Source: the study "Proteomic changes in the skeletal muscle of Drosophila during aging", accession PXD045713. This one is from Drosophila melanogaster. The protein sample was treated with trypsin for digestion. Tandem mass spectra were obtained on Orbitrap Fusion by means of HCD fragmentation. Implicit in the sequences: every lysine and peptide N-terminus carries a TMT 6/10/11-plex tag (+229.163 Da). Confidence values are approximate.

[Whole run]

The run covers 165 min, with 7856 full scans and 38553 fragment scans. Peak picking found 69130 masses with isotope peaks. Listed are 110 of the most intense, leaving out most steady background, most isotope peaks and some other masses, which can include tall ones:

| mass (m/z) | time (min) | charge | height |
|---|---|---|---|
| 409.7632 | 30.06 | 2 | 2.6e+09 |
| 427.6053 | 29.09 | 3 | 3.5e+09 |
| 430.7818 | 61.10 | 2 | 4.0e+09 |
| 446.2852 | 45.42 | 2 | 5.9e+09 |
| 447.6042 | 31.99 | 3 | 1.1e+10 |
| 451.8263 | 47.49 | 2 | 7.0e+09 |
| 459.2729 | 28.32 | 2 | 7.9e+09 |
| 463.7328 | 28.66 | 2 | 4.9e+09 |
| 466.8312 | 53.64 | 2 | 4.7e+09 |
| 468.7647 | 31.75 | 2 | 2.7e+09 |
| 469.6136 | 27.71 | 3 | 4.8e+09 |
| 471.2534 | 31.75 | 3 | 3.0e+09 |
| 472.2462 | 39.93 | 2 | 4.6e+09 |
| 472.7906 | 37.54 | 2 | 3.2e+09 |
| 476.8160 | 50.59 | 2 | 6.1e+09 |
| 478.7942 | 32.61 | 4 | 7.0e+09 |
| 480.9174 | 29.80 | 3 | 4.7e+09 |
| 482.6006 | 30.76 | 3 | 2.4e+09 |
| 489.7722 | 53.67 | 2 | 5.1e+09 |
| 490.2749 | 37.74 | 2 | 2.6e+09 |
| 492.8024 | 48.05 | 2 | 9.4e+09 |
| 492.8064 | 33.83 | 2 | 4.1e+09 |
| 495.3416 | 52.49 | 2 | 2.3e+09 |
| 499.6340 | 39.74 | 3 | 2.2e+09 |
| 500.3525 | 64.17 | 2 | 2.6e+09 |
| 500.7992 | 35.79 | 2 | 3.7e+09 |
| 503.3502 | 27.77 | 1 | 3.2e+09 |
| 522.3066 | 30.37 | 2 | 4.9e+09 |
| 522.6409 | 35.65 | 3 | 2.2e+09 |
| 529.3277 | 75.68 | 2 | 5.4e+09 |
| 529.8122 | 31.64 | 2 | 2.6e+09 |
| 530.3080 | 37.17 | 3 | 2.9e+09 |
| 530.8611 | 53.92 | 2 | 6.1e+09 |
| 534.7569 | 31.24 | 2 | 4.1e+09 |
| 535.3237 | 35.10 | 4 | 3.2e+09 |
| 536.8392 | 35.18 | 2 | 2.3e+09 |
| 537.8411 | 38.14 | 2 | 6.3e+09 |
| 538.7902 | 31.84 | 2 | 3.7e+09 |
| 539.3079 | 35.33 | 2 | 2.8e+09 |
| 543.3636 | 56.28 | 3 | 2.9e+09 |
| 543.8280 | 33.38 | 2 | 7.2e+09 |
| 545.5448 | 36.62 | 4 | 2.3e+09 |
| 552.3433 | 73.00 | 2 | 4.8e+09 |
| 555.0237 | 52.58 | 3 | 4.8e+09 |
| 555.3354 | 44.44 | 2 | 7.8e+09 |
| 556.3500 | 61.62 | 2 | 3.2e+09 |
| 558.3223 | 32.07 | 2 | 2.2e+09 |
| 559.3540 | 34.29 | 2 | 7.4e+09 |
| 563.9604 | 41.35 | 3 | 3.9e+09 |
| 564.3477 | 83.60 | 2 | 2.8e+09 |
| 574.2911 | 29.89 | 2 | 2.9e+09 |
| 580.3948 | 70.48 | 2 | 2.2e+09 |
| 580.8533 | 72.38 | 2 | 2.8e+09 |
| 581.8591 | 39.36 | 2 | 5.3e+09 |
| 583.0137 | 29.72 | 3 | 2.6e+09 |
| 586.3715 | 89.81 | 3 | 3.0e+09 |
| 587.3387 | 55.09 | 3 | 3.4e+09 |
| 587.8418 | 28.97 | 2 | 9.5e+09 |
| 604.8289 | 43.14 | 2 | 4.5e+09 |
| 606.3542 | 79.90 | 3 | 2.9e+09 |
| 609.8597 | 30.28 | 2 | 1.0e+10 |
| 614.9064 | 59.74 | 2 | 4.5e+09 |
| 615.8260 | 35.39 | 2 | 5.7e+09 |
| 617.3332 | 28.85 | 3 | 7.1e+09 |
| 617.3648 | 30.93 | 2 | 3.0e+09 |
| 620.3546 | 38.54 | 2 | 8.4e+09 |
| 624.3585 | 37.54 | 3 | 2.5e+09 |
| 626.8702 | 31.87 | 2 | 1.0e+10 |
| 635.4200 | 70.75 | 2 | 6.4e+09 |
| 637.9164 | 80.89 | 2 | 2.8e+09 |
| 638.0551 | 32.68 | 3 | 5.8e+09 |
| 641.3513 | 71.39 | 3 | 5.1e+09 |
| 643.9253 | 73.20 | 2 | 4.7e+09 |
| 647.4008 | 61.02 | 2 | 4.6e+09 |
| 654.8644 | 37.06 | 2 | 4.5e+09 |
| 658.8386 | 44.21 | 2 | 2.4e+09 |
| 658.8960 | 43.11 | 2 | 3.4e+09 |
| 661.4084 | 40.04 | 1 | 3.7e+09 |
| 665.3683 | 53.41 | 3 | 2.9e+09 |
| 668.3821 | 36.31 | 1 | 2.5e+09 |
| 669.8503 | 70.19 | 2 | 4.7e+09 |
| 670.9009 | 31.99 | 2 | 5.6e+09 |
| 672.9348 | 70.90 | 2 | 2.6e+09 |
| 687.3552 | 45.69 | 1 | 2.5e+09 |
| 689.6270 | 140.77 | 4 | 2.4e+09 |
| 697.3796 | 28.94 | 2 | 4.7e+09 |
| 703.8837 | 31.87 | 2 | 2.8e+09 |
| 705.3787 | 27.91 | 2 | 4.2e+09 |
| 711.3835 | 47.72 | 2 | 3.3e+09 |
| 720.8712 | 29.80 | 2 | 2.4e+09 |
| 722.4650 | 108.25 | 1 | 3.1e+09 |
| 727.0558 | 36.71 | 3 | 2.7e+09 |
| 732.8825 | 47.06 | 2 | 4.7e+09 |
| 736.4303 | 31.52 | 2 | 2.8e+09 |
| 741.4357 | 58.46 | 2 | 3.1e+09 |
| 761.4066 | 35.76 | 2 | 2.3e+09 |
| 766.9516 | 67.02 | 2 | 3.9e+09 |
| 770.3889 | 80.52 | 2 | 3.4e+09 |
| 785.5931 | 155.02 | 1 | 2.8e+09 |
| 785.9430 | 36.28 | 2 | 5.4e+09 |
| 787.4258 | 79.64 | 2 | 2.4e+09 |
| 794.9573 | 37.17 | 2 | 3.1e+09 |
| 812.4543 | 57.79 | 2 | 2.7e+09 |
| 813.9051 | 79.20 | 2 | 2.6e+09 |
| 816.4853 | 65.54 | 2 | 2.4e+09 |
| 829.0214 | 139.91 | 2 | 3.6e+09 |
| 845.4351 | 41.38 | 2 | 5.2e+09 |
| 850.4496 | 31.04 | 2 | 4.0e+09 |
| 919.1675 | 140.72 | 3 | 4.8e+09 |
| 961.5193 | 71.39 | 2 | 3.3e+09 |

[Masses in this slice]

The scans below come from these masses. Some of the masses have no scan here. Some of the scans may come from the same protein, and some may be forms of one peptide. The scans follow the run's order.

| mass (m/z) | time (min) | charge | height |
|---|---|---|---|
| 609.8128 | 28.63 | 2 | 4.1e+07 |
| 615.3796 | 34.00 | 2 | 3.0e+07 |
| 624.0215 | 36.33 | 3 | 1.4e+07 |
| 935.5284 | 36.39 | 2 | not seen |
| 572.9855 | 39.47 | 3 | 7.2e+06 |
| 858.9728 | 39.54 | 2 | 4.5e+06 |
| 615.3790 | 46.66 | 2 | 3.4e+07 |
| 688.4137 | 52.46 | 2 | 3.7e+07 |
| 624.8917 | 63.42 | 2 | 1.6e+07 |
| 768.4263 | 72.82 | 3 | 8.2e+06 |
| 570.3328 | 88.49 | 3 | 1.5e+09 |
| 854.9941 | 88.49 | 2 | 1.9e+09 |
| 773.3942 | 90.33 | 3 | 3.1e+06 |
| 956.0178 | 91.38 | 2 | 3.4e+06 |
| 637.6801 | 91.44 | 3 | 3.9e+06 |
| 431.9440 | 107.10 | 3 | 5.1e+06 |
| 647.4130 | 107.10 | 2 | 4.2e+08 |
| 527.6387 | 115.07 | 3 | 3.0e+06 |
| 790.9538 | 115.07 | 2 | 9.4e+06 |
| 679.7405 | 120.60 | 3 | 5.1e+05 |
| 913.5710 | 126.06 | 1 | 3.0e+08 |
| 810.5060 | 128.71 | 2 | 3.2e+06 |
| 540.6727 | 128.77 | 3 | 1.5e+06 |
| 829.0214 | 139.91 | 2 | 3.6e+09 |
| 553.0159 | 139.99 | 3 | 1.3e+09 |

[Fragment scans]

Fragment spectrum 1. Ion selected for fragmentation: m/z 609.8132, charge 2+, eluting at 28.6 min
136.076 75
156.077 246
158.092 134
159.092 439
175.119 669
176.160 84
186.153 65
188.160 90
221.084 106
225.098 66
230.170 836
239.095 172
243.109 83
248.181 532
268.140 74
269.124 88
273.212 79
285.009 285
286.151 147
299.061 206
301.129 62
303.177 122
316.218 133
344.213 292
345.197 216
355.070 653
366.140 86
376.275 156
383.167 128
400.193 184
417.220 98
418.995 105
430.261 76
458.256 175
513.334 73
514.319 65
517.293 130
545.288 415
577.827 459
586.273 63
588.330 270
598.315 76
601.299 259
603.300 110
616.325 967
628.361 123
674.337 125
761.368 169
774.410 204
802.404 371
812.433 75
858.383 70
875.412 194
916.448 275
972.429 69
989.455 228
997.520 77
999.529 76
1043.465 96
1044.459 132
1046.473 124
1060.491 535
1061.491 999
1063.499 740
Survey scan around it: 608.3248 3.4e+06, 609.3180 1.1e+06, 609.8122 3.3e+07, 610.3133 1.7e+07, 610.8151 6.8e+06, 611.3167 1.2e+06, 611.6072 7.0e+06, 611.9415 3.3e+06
Ion assignments:
b4	616.325
cleaved tag	230.170
y1	175.119
imm(W)	159.092
b3	545.288
b5	802.404
b1	344.213
b6	916.448
a4	588.330
parent-NH3^2	601.299
a5	774.410
y7	875.412
y3-NH3	400.193
b2	458.256
y6	761.368
y2-NH3	286.151
y1-NH3	158.092
a1	316.218
a3	517.293
y5	674.337
y2	303.177
y4	603.300
y3	417.220
a2	430.261
b4-H2O	598.315
y7-NH3	858.383
y4-NH3	586.273
Rank 1: NNSAWNQR
Estimated confidence: very strong, 99%

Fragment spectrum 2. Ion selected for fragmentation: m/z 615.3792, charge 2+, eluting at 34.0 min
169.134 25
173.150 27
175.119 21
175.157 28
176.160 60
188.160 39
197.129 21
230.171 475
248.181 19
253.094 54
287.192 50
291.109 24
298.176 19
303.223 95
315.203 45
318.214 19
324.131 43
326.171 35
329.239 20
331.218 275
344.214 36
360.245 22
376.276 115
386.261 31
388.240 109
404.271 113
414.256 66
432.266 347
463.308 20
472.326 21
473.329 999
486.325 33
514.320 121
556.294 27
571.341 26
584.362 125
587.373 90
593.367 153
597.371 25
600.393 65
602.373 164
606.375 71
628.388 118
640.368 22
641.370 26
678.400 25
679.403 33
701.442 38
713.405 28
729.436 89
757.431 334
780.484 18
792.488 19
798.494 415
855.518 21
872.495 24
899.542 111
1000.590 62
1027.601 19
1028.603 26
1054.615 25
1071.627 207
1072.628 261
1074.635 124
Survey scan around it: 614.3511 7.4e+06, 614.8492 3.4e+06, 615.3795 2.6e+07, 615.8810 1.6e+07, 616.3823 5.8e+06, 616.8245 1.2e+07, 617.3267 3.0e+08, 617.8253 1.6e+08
Ion assignments:
y2	473.329
cleaved tag	230.171
b5	757.431
y3	602.373
y3-H2O	584.362
b4	628.388
y1	376.276
a5	729.436
parent-H2O^2	606.375
a4	600.393
b2	386.261
b1	329.239
Rank 1: VGELEPK
Estimated confidence: strong, 85%
Alternative assignments: none of these - very weak, 15%

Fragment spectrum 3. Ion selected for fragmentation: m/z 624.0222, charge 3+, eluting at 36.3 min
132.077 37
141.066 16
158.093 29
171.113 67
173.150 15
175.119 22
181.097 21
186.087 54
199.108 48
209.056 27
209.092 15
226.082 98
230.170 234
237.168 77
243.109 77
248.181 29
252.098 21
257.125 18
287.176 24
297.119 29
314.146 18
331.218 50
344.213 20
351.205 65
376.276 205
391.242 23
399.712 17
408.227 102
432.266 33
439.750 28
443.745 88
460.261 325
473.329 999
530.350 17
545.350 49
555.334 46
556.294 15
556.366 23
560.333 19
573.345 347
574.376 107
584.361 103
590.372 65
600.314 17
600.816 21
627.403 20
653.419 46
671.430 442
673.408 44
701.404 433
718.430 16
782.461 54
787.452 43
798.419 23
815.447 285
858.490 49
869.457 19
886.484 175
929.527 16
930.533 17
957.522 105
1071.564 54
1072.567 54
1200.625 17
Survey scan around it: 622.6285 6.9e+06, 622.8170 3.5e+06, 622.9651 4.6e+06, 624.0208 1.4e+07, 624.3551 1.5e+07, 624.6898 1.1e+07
Ion assignments:
y2	473.329
y4	671.430
b4	701.404
b3	573.345
b2	460.261
b5	815.447
cleaved tag	230.170
y1	376.276
b6	886.484
y3	574.376
b7	957.522
y2^2	237.168
int. QN	243.109
int. PT-CO	171.113
int. NA	186.087
b8 13C	1072.567
b8	1071.564
y5-NH3	782.461
b1	331.218
a6	858.490
a3	545.350
int. PT	199.108
b3-H2O	555.334
y4-H2O	653.419
a4	673.408
a5	787.452
a2	432.266
int. NA-CO	158.093
b5-NH3	798.419
y5-H2O^2	391.242
y3-H2O	556.366
int. PT-H2O	181.097
b6-NH3	869.457
int. NAA	257.125
int. QNA	314.146
a7 13C	930.533
a7	929.527
Rank 1: TELQNAANQPTPK
Estimated confidence: very strong, 99%

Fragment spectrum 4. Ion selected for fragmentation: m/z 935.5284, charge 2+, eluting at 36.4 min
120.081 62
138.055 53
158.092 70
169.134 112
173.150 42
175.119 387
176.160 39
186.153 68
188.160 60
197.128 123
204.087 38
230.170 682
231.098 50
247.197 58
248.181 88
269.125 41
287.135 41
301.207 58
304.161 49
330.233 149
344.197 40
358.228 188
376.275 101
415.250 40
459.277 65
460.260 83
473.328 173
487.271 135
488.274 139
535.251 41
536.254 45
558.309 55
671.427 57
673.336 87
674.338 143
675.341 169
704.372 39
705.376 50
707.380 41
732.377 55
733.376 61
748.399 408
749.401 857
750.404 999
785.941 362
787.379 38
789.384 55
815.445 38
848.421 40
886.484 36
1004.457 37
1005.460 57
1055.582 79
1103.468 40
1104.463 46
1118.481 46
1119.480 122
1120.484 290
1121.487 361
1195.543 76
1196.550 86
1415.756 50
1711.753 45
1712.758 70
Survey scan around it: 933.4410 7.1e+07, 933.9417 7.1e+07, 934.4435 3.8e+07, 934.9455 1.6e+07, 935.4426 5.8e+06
Same neutral mass as scan 3, in a different charge state and at about the same time. Recurring here: scan 3's b2, b5, b6, y1, y2 and y4.
Ion assignments:
cleaved tag	230.170
y2	473.328
y1	376.275
b2	460.260
y4	671.427
b5	815.445
b6	886.484
Rank 1: TELQNAANQPTPK
Estimated confidence: strong, 90%

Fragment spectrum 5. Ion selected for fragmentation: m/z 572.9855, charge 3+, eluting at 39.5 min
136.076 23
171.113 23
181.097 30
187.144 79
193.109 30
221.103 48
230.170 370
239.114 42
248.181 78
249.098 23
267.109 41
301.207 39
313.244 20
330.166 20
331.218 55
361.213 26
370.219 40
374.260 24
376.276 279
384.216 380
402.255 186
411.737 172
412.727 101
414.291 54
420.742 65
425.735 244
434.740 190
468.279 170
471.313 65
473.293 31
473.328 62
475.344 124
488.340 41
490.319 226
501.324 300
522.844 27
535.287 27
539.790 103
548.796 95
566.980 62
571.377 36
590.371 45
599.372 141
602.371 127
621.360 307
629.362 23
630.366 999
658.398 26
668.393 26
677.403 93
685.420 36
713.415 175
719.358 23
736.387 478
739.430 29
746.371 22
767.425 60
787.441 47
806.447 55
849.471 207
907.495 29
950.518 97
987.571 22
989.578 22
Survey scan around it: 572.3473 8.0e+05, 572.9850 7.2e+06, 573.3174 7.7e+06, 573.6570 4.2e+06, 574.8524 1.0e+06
Ion assignments:
b4	630.366
y4	736.387
b5^2	384.216
cleaved tag	230.170
y3	621.360
b3	501.324
y1	376.276
b6-H2O^2	425.735
y2	490.319
y5	849.471
b6^2	434.740
b2	402.255
a4	602.371
b8-H2O^2	539.790
y6	950.518
b8^2	548.796
a3	473.328
parent-H2O^3	566.980
b5	767.425
b1	331.218
int. HT-H2O	221.103
int. HT	239.114
int. EH	267.109
y2-NH3	473.293
a5	739.430
y7-H2O^2	535.287
a2	374.260
int. AV	171.113
int. EH-H2O	249.098
y4-NH3	719.358
int. TID	330.166
Rank 1: TAVEHTIDMNK
Estimated confidence: very strong, 99%
Likely interfering peptide: ALGQNPTESDVK [z=3] - b2 414.291, b3 471.313, y2 475.344, y3 590.371, b4 599.372, y4 677.403, b5 713.415, y5 806.447, y6 907.495

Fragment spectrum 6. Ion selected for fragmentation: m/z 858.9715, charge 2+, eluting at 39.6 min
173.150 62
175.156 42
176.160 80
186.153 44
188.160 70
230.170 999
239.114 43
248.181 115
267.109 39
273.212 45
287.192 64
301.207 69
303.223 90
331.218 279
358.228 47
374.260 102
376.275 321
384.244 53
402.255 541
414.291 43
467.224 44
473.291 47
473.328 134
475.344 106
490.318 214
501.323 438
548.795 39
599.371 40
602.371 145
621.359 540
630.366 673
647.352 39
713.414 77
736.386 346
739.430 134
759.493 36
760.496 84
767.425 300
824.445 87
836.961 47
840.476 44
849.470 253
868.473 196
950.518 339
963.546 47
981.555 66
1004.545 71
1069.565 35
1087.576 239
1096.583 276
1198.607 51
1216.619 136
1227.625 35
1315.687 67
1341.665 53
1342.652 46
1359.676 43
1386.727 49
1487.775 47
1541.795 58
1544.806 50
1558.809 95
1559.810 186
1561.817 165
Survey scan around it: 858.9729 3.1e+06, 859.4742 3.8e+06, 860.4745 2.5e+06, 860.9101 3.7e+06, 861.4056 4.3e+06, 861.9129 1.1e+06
Same neutral mass as scan 5, in a different charge state and at about the same time. Recurring here: that scan's b5, b8^2, y1, y2, y3, y4, y5 and y6.
Ion assignments:
cleaved tag	230.170
b4	630.366
b2	402.255
y3	621.359
b3	501.323
y4	736.386
y6	950.518
y1	376.275
b5	767.425
b1	331.218
b8	1096.583
y5	849.470
y7	1087.576
y2	490.318
b6	868.473
a4	602.371
y8	1216.619
a3	473.328
a5	739.430
a2	374.260
a1	303.223
y9	1315.687
b7	981.555
b10	1341.665
b2-H2O	384.244
y8-H2O	1198.607
y10	1386.727
b7-H2O	963.546
y2-NH3	473.291
a6	840.476
int. VEHT	467.224
int. HT	239.114
b8^2	548.795
int. EH	267.109
y7-H2O	1069.565
b9	1227.625
Rank 1: TAVEHTIDMNK
Estimated confidence: very strong, 99%

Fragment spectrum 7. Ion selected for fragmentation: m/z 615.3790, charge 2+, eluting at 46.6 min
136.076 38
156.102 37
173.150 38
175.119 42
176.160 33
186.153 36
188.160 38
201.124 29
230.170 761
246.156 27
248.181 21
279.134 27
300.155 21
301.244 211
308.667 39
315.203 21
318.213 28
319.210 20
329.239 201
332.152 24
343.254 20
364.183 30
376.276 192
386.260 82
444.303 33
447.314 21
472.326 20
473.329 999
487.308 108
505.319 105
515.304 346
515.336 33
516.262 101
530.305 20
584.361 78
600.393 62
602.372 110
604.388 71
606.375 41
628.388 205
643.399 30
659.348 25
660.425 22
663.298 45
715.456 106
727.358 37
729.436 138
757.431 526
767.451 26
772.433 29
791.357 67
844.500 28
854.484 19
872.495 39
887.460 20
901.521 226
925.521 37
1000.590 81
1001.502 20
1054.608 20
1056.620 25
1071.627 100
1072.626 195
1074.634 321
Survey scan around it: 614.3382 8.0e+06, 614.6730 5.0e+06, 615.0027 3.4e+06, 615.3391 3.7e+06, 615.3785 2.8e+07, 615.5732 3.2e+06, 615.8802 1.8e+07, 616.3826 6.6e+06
The same precursor as scan 2, but 13 min later. Shared peaks include that scan's b1, b2, b4, b5, y1, y2 and y3.
Ion assignments:
y2	473.329
cleaved tag	230.170
b5	757.431
b3	515.304
y6	901.521
a1	301.244
b4	628.388
b1	329.239
y1	376.276
a5	729.436
y3	602.372
a3	487.308
y4	715.456
b2	386.260
y3-H2O	584.361
a4	600.393
parent-H2O^2	606.375
y5	844.500
int. GEL	300.155
b6	854.484
Rank 1: VGELEPK
Estimated confidence: very strong, 99%

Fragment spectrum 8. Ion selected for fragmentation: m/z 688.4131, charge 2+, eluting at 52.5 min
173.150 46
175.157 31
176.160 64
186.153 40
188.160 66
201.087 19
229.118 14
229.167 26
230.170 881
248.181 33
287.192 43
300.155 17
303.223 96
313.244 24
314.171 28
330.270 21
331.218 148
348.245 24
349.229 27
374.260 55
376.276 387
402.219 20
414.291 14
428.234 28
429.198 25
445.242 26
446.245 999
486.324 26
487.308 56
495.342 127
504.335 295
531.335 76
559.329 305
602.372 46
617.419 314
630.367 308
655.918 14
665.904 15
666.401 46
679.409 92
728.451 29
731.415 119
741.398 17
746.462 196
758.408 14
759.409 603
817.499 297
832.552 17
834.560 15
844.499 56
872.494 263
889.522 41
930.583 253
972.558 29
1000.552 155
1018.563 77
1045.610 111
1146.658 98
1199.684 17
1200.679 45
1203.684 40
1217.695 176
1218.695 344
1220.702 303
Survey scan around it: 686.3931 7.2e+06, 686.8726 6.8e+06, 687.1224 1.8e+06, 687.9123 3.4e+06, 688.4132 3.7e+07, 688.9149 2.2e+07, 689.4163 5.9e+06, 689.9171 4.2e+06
Ion assignments:
b2	446.245
cleaved tag	230.170
b5	759.409
y1	376.276
y3	617.419
b4	630.367
b3	559.329
y5	817.499
y2	504.335
b6	872.494
y6	930.583
y4	746.462
b7	1000.552
b1	331.218
a5	731.415
y7	1045.610
a1	303.223
parent-H2O^2	679.409
a3	531.335
a6	844.499
y2-NH3	487.308
a4	602.372
a7	972.558
y4-H2O	728.451
int. IAE	314.171
b2-H2O	428.234
y2-H2O	486.324
int. DIAE	429.198
int. AE	201.087
b5-H2O	741.398
int. DIA	300.155
int. DI	229.118
Rank 1: TDIAELQK
Estimated confidence: very strong, 99%

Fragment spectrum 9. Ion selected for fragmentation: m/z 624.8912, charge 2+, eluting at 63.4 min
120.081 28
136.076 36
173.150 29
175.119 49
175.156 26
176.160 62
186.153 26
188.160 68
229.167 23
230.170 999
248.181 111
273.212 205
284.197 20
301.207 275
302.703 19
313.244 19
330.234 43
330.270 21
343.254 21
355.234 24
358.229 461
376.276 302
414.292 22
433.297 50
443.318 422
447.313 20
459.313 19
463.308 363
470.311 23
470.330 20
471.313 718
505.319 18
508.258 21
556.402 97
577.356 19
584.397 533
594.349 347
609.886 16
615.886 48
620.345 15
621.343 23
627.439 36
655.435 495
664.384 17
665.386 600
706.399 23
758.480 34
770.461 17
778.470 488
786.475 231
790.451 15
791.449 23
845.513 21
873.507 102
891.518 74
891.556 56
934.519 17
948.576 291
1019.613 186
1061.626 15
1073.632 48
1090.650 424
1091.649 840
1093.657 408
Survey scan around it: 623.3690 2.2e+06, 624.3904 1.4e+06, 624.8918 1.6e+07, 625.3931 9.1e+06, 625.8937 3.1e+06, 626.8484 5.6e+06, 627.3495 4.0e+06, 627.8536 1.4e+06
Ion assignments:
cleaved tag	230.170
b3	471.313
y4	665.386
b4	584.397
b5	655.435
y5	778.470
a3	443.318
y2	463.308
y3	594.349
y1	376.276
y7	948.576
b1	301.207
b6	786.475
a1	273.212
b7	873.507
a4	556.402
parent-H2O^2	615.886
a5	627.439
a6	758.480
int. VAIA	355.234
a7	845.513
int. VAI	284.197
Rank 1: AVAIAMSK
Estimated confidence: weak, 50%
Alternative assignments: VAAIAMSK - very weak, 20%; none of these - very weak, 30%

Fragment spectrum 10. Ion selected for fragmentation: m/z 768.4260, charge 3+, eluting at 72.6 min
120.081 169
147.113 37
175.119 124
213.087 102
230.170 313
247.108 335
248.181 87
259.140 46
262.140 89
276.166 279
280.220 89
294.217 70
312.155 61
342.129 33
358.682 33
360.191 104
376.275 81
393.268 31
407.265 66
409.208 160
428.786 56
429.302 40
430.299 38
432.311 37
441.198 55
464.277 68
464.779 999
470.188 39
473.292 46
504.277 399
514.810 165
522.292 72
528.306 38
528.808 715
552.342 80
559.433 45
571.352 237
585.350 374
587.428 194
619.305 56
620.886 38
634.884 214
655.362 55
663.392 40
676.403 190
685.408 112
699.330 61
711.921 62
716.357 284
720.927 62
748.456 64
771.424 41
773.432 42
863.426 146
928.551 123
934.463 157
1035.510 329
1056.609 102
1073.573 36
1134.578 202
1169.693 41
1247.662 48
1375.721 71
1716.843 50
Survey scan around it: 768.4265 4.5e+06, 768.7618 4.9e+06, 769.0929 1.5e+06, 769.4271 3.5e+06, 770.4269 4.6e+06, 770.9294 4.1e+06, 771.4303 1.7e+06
Ion assignments:
b4^2	464.779
b5^2	528.808
y4	504.277
b6^2	585.350
y9	1035.510
cleaved tag	230.170
y6	716.357
y2	276.166
b7^2	634.884
y10	1134.578
b1	587.428
b8-H2O^2	676.403
imm(F)	120.081
y8	934.463
y7	863.426
y1	175.119
b4	928.551
b8^2	685.408
b5	1056.609
int. PD	213.087
y12	1375.721
b1^2	294.217
b3^2	407.265
b9-H2O^2	711.921
b9^2	720.927
int. PDV	312.155
y6-NH3	699.330
y5	619.305
int. PDVE	441.198
y15	1716.843
y11	1247.662
y2-NH3	259.140
a1	559.433
b6	1169.693
int. PEDQ	470.188
int. PED	342.129
y6^2	358.682
Rank 1: KPEDQIVTAFPDVETR
Estimated confidence: very strong, 99%

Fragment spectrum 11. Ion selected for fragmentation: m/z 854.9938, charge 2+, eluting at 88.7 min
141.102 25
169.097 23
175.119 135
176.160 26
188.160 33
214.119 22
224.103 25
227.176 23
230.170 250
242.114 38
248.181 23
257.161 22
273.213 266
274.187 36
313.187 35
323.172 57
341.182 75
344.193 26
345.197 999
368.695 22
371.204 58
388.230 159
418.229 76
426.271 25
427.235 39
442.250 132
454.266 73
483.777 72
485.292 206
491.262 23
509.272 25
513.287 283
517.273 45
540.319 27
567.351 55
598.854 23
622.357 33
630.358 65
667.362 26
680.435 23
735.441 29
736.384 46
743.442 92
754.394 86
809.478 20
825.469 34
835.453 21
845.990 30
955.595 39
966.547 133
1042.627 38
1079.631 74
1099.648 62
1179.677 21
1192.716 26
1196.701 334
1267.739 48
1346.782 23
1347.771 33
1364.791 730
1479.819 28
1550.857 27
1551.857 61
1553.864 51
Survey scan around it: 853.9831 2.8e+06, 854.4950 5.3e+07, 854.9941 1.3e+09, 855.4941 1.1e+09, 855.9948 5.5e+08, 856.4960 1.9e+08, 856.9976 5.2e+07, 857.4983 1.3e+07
Ion assignments:
b1	345.197
y13	1364.791
y11	1196.701
b3	513.287
cleaved tag	230.170
a3	485.292
y3	388.230
y1	175.119
b8	966.547
b2	442.250
y6	743.442
b6	754.394
int. PGSV	341.182
b9	1079.631
int. PGSVI	454.266
y5	630.358
y10	1099.648
y3-NH3	371.204
int. PAPG	323.172
int. PGSVIL	567.351
y12	1267.739
b6-H2O	736.384
y4	517.273
y8	955.595
int. PGS	242.114
y9	1042.627
y2	274.187
y13-NH3	1347.771
parent-H2O^2	845.990
b5	667.362
b10	1192.716
int. PGS-H2O	224.103
int. PAPGSV	509.272
int. PA-CO	141.102
y11^2	598.854
y13-H2O	1346.782
int. PA	169.097
int. IL	227.176
y2-NH3	257.161
int. NV	214.119
y11-NH3	1179.677
b7-H2O	835.453
Rank 1: DPAPGSVILLENVR
Estimated confidence: very strong, 99%

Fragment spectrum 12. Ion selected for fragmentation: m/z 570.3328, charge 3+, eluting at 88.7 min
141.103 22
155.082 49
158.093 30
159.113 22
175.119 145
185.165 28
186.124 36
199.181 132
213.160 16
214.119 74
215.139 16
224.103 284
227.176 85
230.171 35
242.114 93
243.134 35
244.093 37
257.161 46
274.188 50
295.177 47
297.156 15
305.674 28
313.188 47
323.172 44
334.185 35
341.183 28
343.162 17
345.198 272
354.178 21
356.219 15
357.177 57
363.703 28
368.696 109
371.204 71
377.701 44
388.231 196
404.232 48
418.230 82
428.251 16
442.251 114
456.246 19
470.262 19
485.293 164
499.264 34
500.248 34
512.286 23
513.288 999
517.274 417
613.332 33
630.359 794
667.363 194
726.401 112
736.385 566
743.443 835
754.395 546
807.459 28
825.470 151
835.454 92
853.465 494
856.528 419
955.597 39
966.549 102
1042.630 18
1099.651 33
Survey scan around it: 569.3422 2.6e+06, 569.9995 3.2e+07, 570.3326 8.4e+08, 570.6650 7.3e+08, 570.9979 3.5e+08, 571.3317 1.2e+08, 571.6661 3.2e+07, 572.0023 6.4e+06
The same neutral mass as scan 11, in a different charge state and at about the same time. Recurring here: that scan's y2, y3, y4, y5, y6, y8, y9 and y10.
Ion assignments:
b3	513.288
y6	743.443
y5	630.359
b6-H2O	736.385
b6	754.395
b7	853.465
y7	856.528
y4	517.274
int. PGS-H2O	224.103
b1	345.198
y3	388.231
b5	667.363
a3	485.293
a7	825.470
y1	175.119
int. IL-CO	199.181
b2	442.251
a6	726.401
b8	966.549
int. PGS	242.114
b7-H2O	835.454
int. IL	227.176
int. NV	214.119
y3-NH3	371.204
int. LEN	357.177
y2	274.188
int. PG	155.082
y2-NH3	257.161
int. PAPG	323.172
y8	955.597
int. EN	244.093
int. NV-CO	186.124
int. LE	243.134
cleaved tag	230.171
y4-H2O	499.264
y4-NH3	500.248
y10	1099.651
y5-NH3	613.332
y1-NH3	158.093
int. VI-CO	185.165
int. PGSV	341.183
int. LENV	456.246
int. LLEN	470.262
y9	1042.630
int. ENV	343.162
int. LE-CO	215.139
int. VI	213.160
int. LLE	356.219
Rank 1: DPAPGSVILLENVR
Estimated confidence: very strong, 99%

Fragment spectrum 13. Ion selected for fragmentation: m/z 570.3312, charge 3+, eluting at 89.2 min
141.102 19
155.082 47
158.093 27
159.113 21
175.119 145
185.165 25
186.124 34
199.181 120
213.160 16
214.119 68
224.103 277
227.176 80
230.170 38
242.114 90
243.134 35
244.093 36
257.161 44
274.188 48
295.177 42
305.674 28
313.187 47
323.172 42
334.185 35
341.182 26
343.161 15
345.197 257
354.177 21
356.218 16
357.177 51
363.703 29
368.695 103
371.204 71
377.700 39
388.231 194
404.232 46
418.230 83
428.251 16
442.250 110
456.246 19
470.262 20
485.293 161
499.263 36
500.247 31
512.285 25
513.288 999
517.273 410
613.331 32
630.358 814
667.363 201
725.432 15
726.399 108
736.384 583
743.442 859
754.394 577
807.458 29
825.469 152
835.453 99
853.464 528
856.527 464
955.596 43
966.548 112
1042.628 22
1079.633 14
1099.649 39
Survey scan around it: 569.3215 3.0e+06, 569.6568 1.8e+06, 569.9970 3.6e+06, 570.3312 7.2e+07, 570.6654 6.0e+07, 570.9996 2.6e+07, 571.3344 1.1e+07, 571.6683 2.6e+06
Same neutral mass as scan 11, in a different charge state. The peaks in common include scan 11's y2, y3, y4, y5, y6, y8, y9 and y10.
Ion assignments:
b3	513.288
y6	743.442
y5	630.358
b6-H2O	736.384
b6	754.394
b7	853.464
y7	856.527
y4	517.273
int. PGS-H2O	224.103
b1	345.197
b5	667.363
y3	388.231
a3	485.293
a7	825.469
y1	175.119
int. IL-CO	199.181
b8	966.548
b2	442.250
a6	726.399
b7-H2O	835.453
int. PGS	242.114
int. IL	227.176
y3-NH3	371.204
int. NV	214.119
int. LEN	357.177
y2	274.188
int. PG	155.082
y2-NH3	257.161
y8	955.596
int. PAPG	323.172
y10	1099.649
cleaved tag	230.170
int. EN	244.093
y4-H2O	499.263
int. LE	243.134
int. NV-CO	186.124
y5-NH3	613.331
y4-NH3	500.247
y1-NH3	158.093
int. PGSV	341.182
int. VI-CO	185.165
y9	1042.628
int. LLEN	470.262
int. LENV	456.246
int. LLE	356.218
int. VI	213.160
y6-H2O	725.432
int. ENV	343.161
b9	1079.633
Rank 1: DPAPGSVILLENVR
Estimated confidence: very strong, 99%

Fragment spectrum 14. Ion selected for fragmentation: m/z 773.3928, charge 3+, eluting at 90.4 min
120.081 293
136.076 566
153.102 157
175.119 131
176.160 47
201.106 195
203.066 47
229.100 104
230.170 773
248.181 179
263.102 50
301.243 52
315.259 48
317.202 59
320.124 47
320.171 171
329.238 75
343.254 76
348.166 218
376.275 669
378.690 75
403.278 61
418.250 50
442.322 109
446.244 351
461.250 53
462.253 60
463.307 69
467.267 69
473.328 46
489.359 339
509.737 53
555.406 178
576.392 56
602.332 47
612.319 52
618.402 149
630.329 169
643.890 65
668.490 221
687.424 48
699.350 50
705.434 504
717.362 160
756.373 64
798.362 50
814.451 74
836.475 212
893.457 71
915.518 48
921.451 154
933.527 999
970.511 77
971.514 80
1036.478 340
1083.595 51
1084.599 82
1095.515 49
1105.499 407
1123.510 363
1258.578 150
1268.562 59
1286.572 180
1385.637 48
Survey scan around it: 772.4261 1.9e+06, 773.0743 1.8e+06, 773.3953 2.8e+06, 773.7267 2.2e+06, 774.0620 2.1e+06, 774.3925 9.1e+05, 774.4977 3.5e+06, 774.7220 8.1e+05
Ion assignments:
y6	933.527
cleaved tag	230.170
y1	376.275
imm(Y)	136.076
y4	705.434
b9-H2O	1105.499
b9	1123.510
b2	446.244
b8	1036.478
y2	489.359
imm(F)	120.081
y5	836.475
int. PM-CO	201.106
b10	1286.572
b4	630.329
b5	717.362
b7	921.451
a10	1258.578
y3	618.402
int. PM	229.100
a7	893.457
y6^2	467.267
b6-H2O	756.373
b10-H2O	1268.562
b1	317.202
b4-H2O	612.319
int. FD	263.102
a2	418.250
a9	1095.515
b11	1385.637
y6-H2O	915.518
y4-H2O	687.424
a4	602.332
int. GFD	320.124
int. DS	203.066
Rank 1: SEPSSGFDSYVPMSELK
Estimated confidence: very strong, 99%

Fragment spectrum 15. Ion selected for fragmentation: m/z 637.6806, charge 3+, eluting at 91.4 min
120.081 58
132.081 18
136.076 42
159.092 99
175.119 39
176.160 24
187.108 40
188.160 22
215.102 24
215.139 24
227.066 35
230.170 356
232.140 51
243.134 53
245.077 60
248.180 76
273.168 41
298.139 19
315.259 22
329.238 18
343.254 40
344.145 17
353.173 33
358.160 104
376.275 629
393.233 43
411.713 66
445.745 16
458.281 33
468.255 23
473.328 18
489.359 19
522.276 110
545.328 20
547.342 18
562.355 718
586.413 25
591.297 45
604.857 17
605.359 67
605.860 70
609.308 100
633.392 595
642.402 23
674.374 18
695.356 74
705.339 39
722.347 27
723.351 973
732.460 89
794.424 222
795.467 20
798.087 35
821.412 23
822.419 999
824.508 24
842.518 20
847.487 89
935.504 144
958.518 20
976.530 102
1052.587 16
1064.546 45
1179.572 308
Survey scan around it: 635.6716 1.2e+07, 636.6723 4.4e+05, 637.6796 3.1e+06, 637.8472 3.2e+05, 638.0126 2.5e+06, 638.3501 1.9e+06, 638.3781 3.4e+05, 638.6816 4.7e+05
Ion assignments:
b5	822.419
b4	723.351
y2	562.355
y1	376.275
y3	633.392
cleaved tag	230.170
b8	1179.572
a5	794.424
b6	935.504
b2	522.276
int. IED	358.160
y6	976.530
b3	609.308
imm(W)	159.092
y5	847.487
y4	732.460
a4	695.356
int. ED	245.077
int. IE	243.134
b7	1064.546
b3-H2O	591.297
b1	393.233
imm(Y)	136.076
y2-NH3^2	273.168
int. DV-CO	187.108
b4-H2O	705.339
int. ED-H2O	227.066
int. DV	215.102
int. IE-CO	215.139
y6-H2O	958.518
y2-NH3	545.328
int. EDV	344.145
Rank 1: YESNVIEDVAWK
Estimated confidence: very strong, 99%

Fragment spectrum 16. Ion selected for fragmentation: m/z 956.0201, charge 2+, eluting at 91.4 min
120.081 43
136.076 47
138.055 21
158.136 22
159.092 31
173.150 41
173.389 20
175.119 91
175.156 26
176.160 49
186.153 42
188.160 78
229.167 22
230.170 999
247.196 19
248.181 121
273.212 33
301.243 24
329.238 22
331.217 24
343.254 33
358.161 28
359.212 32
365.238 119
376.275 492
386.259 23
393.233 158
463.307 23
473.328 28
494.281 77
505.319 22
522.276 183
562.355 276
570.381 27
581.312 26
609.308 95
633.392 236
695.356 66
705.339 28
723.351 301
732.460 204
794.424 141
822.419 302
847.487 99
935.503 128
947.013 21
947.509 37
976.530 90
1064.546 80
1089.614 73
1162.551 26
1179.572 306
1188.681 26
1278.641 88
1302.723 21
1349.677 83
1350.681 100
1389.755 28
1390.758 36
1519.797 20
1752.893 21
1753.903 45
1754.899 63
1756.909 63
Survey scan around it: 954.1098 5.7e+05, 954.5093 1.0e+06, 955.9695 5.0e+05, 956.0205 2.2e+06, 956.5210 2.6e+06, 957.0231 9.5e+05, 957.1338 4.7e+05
The same neutral mass as scan 15, at another charge and at about the same time. Recurring here: that scan's b7, b8, y1, y2, y3, y4, y5 and y6.
Ion assignments:
cleaved tag	230.170
y1	376.275
b8	1179.572
b5	822.419
b4	723.351
y2	562.355
y3	633.392
y4	732.460
b2	522.276
b1	393.233
a5	794.424
b6	935.503
a1	365.238
b10 13C	1350.681
y5	847.487
b3	609.308
y6	976.530
b9	1278.641
b10	1349.677
b7	1064.546
a2	494.281
y7	1089.614
a4	695.356
imm(Y)	136.076
parent-NH3^2	947.509
y10 13C	1390.758
imm(W)	159.092
b4-H2O	705.339
y10	1389.755
int. IED	358.161
y8	1188.681
b8-NH3	1162.551
a3	581.312
y9	1302.723
parent-H2O^2	947.013
Rank 1: YESNVIEDVAWK
Estimated confidence: very strong, 99%

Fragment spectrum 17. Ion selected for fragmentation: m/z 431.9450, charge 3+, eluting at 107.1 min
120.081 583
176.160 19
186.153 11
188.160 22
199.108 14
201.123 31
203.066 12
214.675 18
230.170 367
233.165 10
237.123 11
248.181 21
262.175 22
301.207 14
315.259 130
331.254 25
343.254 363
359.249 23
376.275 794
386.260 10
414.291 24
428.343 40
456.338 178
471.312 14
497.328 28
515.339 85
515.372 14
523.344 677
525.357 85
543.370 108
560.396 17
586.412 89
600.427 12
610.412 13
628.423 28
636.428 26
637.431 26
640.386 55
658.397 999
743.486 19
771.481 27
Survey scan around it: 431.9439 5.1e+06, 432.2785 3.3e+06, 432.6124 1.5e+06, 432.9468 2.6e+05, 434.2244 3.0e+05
Ion assignments:
b4	658.397
y1	376.275
y2	523.344
imm(F)	120.081
cleaved tag	230.170
b1	343.254
b2	456.338
a1	315.259
b3	543.370
b3-H2O	525.357
b4-H2O	640.386
a2	428.343
int. IS	201.123
b5	771.481
y3	636.428
y1-NH3	359.249
y2^2	262.175
a5	743.486
a3	515.372
int. SD	203.066
Rank 1: LISDIFK
Estimated confidence: very strong, 98%

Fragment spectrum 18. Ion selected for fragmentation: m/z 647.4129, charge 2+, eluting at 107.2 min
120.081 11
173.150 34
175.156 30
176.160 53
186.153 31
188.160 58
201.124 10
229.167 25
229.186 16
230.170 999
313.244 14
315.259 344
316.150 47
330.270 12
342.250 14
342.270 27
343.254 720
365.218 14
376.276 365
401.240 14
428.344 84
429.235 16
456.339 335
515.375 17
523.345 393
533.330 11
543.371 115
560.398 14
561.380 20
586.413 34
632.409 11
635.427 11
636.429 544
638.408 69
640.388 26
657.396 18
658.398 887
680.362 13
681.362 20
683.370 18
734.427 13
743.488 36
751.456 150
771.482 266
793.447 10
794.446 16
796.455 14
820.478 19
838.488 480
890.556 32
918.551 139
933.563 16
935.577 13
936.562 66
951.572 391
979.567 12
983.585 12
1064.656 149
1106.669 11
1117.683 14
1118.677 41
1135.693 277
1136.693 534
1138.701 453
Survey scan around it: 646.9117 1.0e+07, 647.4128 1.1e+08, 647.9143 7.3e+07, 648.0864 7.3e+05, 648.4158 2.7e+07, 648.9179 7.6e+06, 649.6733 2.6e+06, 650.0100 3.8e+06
Same neutral mass as scan 17, at another charge and at about the same time. Shared peaks include scan 17's b1, b2, b3, b4, b5, y1, y2 and y3.
Ion assignments:
cleaved tag	230.170
b4	658.398
b1	343.254
y3	636.429
y5	838.488
y2	523.345
y6	951.572
y1	376.276
a1	315.259
b2	456.339
b5	771.482
y4	751.456
b6	918.551
b3	543.371
a2	428.344
parent-H2O^2	638.408
int. ISD	316.150
a5	743.488
a6	890.556
b4-H2O	640.388
y5-H2O	820.478
a3	515.375
int. ISDI	429.235
y6-H2O	933.563
y4-NH3	734.427
imm(F)	120.081
int. IS	201.124
Rank 1: LISDIFK
Estimated confidence: very strong, 99%

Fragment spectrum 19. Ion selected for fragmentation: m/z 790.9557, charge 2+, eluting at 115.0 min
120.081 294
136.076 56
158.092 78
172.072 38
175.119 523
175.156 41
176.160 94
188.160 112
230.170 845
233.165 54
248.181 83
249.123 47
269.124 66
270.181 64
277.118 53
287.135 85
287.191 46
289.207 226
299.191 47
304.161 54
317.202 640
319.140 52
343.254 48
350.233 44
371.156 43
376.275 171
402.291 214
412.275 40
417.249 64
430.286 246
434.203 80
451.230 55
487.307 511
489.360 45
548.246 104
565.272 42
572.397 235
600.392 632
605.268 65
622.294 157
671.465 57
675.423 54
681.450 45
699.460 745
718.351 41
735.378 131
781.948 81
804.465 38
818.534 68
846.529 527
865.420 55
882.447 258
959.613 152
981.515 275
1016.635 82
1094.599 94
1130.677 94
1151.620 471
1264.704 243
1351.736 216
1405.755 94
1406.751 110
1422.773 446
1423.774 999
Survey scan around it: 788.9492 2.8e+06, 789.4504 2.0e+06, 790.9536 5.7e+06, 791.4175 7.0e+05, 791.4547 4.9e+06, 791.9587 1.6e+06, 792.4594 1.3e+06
Ion assignments:
cleaved tag	230.170
b5	699.460
b1	317.202
b4	600.392
b6	846.529
y1	175.119
b3	487.307
y10	1151.620
imm(F)	120.081
y8	981.515
y7	882.447
b2	430.286
y11	1264.704
a4	572.397
a1	289.207
a2	402.291
y5	622.294
b7	959.613
y6	735.378
y4-NH3	548.246
y9	1094.599
b9	1130.677
y2-NH3	287.135
b8	1016.635
parent-H2O^2	781.948
y3-NH3	434.203
y1-NH3	158.092
a6	818.534
y5-NH3	605.268
int. GIVF	417.249
int. GIV	270.181
a5	671.465
y7-NH3	865.420
y3	451.230
y2	304.161
int. FE	277.118
int. GNF	319.140
int. FE-CO	249.123
b5-H2O	681.450
y4	565.272
y6-NH3	718.351
b2-H2O	412.275
int. GN	172.072
Rank 1: SIGIVFIGNFER
Estimated confidence: very strong, 99%

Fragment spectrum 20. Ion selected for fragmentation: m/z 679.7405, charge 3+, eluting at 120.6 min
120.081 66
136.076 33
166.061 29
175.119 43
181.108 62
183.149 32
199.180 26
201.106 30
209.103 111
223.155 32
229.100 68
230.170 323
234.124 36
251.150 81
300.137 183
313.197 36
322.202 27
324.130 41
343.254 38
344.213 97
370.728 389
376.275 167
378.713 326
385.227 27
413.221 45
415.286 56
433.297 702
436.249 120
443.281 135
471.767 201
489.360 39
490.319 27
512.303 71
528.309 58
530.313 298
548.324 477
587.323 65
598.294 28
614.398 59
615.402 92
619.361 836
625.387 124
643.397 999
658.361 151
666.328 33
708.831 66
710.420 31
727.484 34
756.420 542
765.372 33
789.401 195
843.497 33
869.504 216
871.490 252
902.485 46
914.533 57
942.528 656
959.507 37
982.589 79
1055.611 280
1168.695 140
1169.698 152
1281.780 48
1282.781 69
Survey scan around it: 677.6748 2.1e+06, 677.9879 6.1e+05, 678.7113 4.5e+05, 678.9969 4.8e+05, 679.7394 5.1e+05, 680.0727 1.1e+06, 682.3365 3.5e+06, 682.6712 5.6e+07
Ion assignments:
b4	643.397
y4	619.361
y2	433.297
b7	942.528
y5	756.420
y3	548.324
y5^2	378.713
cleaved tag	230.170
b3	530.313
b8	1055.611
b6	871.490
y6	869.504
int. PMA	300.137
y1	376.275
b9 13C	1169.698
b9	1168.695
b2	443.281
b4-H2O	625.387
int. HA	209.103
b1	344.213
a4	615.402
int. LH	251.150
y7	982.589
b3-H2O	512.303
b10 13C	1282.781
int. PM	229.100
int. HA-CO	181.108
a7	914.533
a2	415.286
b10	1281.780
int. LPMA	413.221
int. HAD	324.130
a6	843.497
int. LH-CO	223.155
int. PM-CO	201.106
Rank 1: NVSLPMAILLHADGK
Estimated confidence: strong, 90%

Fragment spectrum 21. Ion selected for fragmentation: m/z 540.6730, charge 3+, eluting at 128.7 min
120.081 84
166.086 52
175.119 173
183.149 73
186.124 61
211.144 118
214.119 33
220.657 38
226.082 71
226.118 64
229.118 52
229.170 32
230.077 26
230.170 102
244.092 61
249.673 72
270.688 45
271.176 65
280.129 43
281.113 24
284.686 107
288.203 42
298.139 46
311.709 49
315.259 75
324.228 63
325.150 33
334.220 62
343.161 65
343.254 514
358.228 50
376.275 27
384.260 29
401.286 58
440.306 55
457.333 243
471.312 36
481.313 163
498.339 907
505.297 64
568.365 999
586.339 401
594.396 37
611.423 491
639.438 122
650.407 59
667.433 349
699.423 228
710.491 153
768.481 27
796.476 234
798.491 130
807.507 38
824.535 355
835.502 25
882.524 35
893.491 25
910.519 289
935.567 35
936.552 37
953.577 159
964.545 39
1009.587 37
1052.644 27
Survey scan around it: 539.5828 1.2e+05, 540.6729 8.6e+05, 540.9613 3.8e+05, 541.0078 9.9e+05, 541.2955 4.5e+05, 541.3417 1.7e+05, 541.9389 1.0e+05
Ion assignments:
b3	568.365
y4	498.339
b1	343.254
y5	611.423
y7	824.535
b4	667.433
b6	910.519
b5	796.476
y1	175.119
y4-NH3	481.313
y8	953.577
y6	710.491
a4	639.438
int. LP	211.144
cleaved tag	230.170
a1	315.259
int. LP-CO	183.149
y4^2	249.673
int. EN-H2O	226.082
int. VEN	343.161
y2-NH3	271.176
int. PQ	226.118
int. LPL	324.228
int. NV-CO	186.124
int. EN	244.092
b4-NH3	650.407
y3	401.286
b2	440.306
int. VE	229.118
y2	288.203
y7-NH3	807.507
b7	1009.587
y8-NH3	936.552
y5-NH3	594.396
a6	882.524
y8-H2O	935.567
int. NV	214.119
int. VEN-H2O	325.150
y3-NH3	384.260
y9	1052.644
a5	768.481
b6-NH3	893.491
Rank 1: LPQVENVLPLLR
Estimated confidence: very strong, 99%

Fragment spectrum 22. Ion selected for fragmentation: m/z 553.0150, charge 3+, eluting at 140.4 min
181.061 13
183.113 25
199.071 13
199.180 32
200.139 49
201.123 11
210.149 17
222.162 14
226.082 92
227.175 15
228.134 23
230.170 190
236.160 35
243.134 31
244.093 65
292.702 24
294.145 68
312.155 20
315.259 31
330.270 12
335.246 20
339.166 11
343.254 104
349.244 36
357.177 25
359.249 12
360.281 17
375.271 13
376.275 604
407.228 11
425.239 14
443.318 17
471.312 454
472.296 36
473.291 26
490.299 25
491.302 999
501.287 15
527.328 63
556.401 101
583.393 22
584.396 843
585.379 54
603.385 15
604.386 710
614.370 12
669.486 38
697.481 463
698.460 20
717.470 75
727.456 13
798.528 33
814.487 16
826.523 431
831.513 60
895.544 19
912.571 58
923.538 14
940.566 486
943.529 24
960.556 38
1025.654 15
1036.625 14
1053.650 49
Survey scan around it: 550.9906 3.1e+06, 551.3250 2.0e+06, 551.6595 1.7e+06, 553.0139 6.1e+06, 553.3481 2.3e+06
Ion assignments:
y2	491.302
b3	584.396
y3	604.386
y1	376.275
b6	940.566
b4	697.481
b2	471.312
b5	826.523
cleaved tag	230.170
b1	343.254
a3	556.401
int. EN-H2O	226.082
y4	717.470
int. EN	244.093
y5	831.513
a6	912.571
b7	1053.650
int. NL-CO	200.139
a4	669.486
y6	960.556
a5	798.528
int. LI-CO	199.180
a1	315.259
int. IE	243.134
y2-H2O	473.291
int. IEN	357.177
y6-NH3	943.529
int. NL	228.134
a2	443.318
y5-NH3	814.487
a7	1025.654
int. LI	227.175
b6-NH3	923.538
b7-NH3	1036.625
y1-NH3	359.249
int. IEN-H2O	339.166
Rank 1: IQLIENLLDK
Estimated confidence: very strong, 99%

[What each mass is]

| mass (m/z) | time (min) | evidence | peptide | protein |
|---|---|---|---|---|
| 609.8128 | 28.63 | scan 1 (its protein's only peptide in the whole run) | NNSAWNQR | Fnta (rests on one peptide) |
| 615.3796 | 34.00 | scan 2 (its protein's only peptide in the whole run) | VGELEPK | koi (rests on one peptide) |
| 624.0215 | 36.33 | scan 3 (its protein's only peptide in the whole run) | TELQNAANQPTPK | Otud6 (rests on one peptide) |
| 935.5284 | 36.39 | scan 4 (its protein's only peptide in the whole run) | TELQNAANQPTPK | Otud6 (rests on one peptide) |
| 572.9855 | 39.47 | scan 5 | TAVEHTIDMNK | BicD |
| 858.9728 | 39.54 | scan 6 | TAVEHTIDMNK | BicD |
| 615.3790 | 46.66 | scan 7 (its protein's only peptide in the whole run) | VGELEPK | koi (rests on one peptide) |
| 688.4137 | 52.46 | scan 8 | TDIAELQK | BicD |
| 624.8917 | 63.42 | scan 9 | AVAIAMSK (uncertain) | - |
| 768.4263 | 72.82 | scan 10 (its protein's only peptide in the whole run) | KPEDQIVTAFPDVETR | protein-serine/threonine phosphatase (Q9VZS1) (rests on one peptide) |
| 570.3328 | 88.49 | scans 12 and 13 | DPAPGSVILLENVR | Pgk |
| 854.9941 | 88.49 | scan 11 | DPAPGSVILLENVR | Pgk |
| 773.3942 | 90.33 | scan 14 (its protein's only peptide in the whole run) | SEPSSGFDSYVPMSELK | egl (rests on one peptide) |
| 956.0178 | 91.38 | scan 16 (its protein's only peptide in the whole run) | YESNVIEDVAWK | Vlet (rests on one peptide) |
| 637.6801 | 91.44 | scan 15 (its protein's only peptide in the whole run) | YESNVIEDVAWK | Vlet (rests on one peptide) |
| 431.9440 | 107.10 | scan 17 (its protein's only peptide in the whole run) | LISDIFK | Sph35 (rests on one peptide) |
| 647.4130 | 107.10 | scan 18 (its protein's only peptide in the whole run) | LISDIFK | Sph35 (rests on one peptide) |
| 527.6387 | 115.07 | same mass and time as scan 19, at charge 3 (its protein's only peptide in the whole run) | SIGIVFIGNFER | PGRP-SB1 (rests on one peptide) |
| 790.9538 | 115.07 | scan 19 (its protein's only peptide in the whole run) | SIGIVFIGNFER | PGRP-SB1 (rests on one peptide) |
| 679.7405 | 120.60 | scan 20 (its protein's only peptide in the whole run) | NVSLPMAILLHADGK | Nmdmc (rests on one peptide) |
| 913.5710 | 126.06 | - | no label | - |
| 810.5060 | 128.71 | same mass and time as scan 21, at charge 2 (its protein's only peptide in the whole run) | LPQVENVLPLLR | Mtr4 (rests on one peptide) |
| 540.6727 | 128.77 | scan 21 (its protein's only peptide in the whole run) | LPQVENVLPLLR | Mtr4 (rests on one peptide) |
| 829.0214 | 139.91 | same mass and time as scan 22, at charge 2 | IQLIENLLDK | Pgk |
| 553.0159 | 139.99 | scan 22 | IQLIENLLDK | Pgk |

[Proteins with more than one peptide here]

- Scans 5, 6 and 8: 2 peptides of Protein bicaudal D (BicD, P16568). These scans cover residues 429-436 and 581-591 of its 782 residues.
- Scans 11, 12, 13 and 22: 2 peptides of Phosphoglycerate kinase (Pgk, Q01604). These scans cover residues 108-121 and 219-228 of its 415 residues.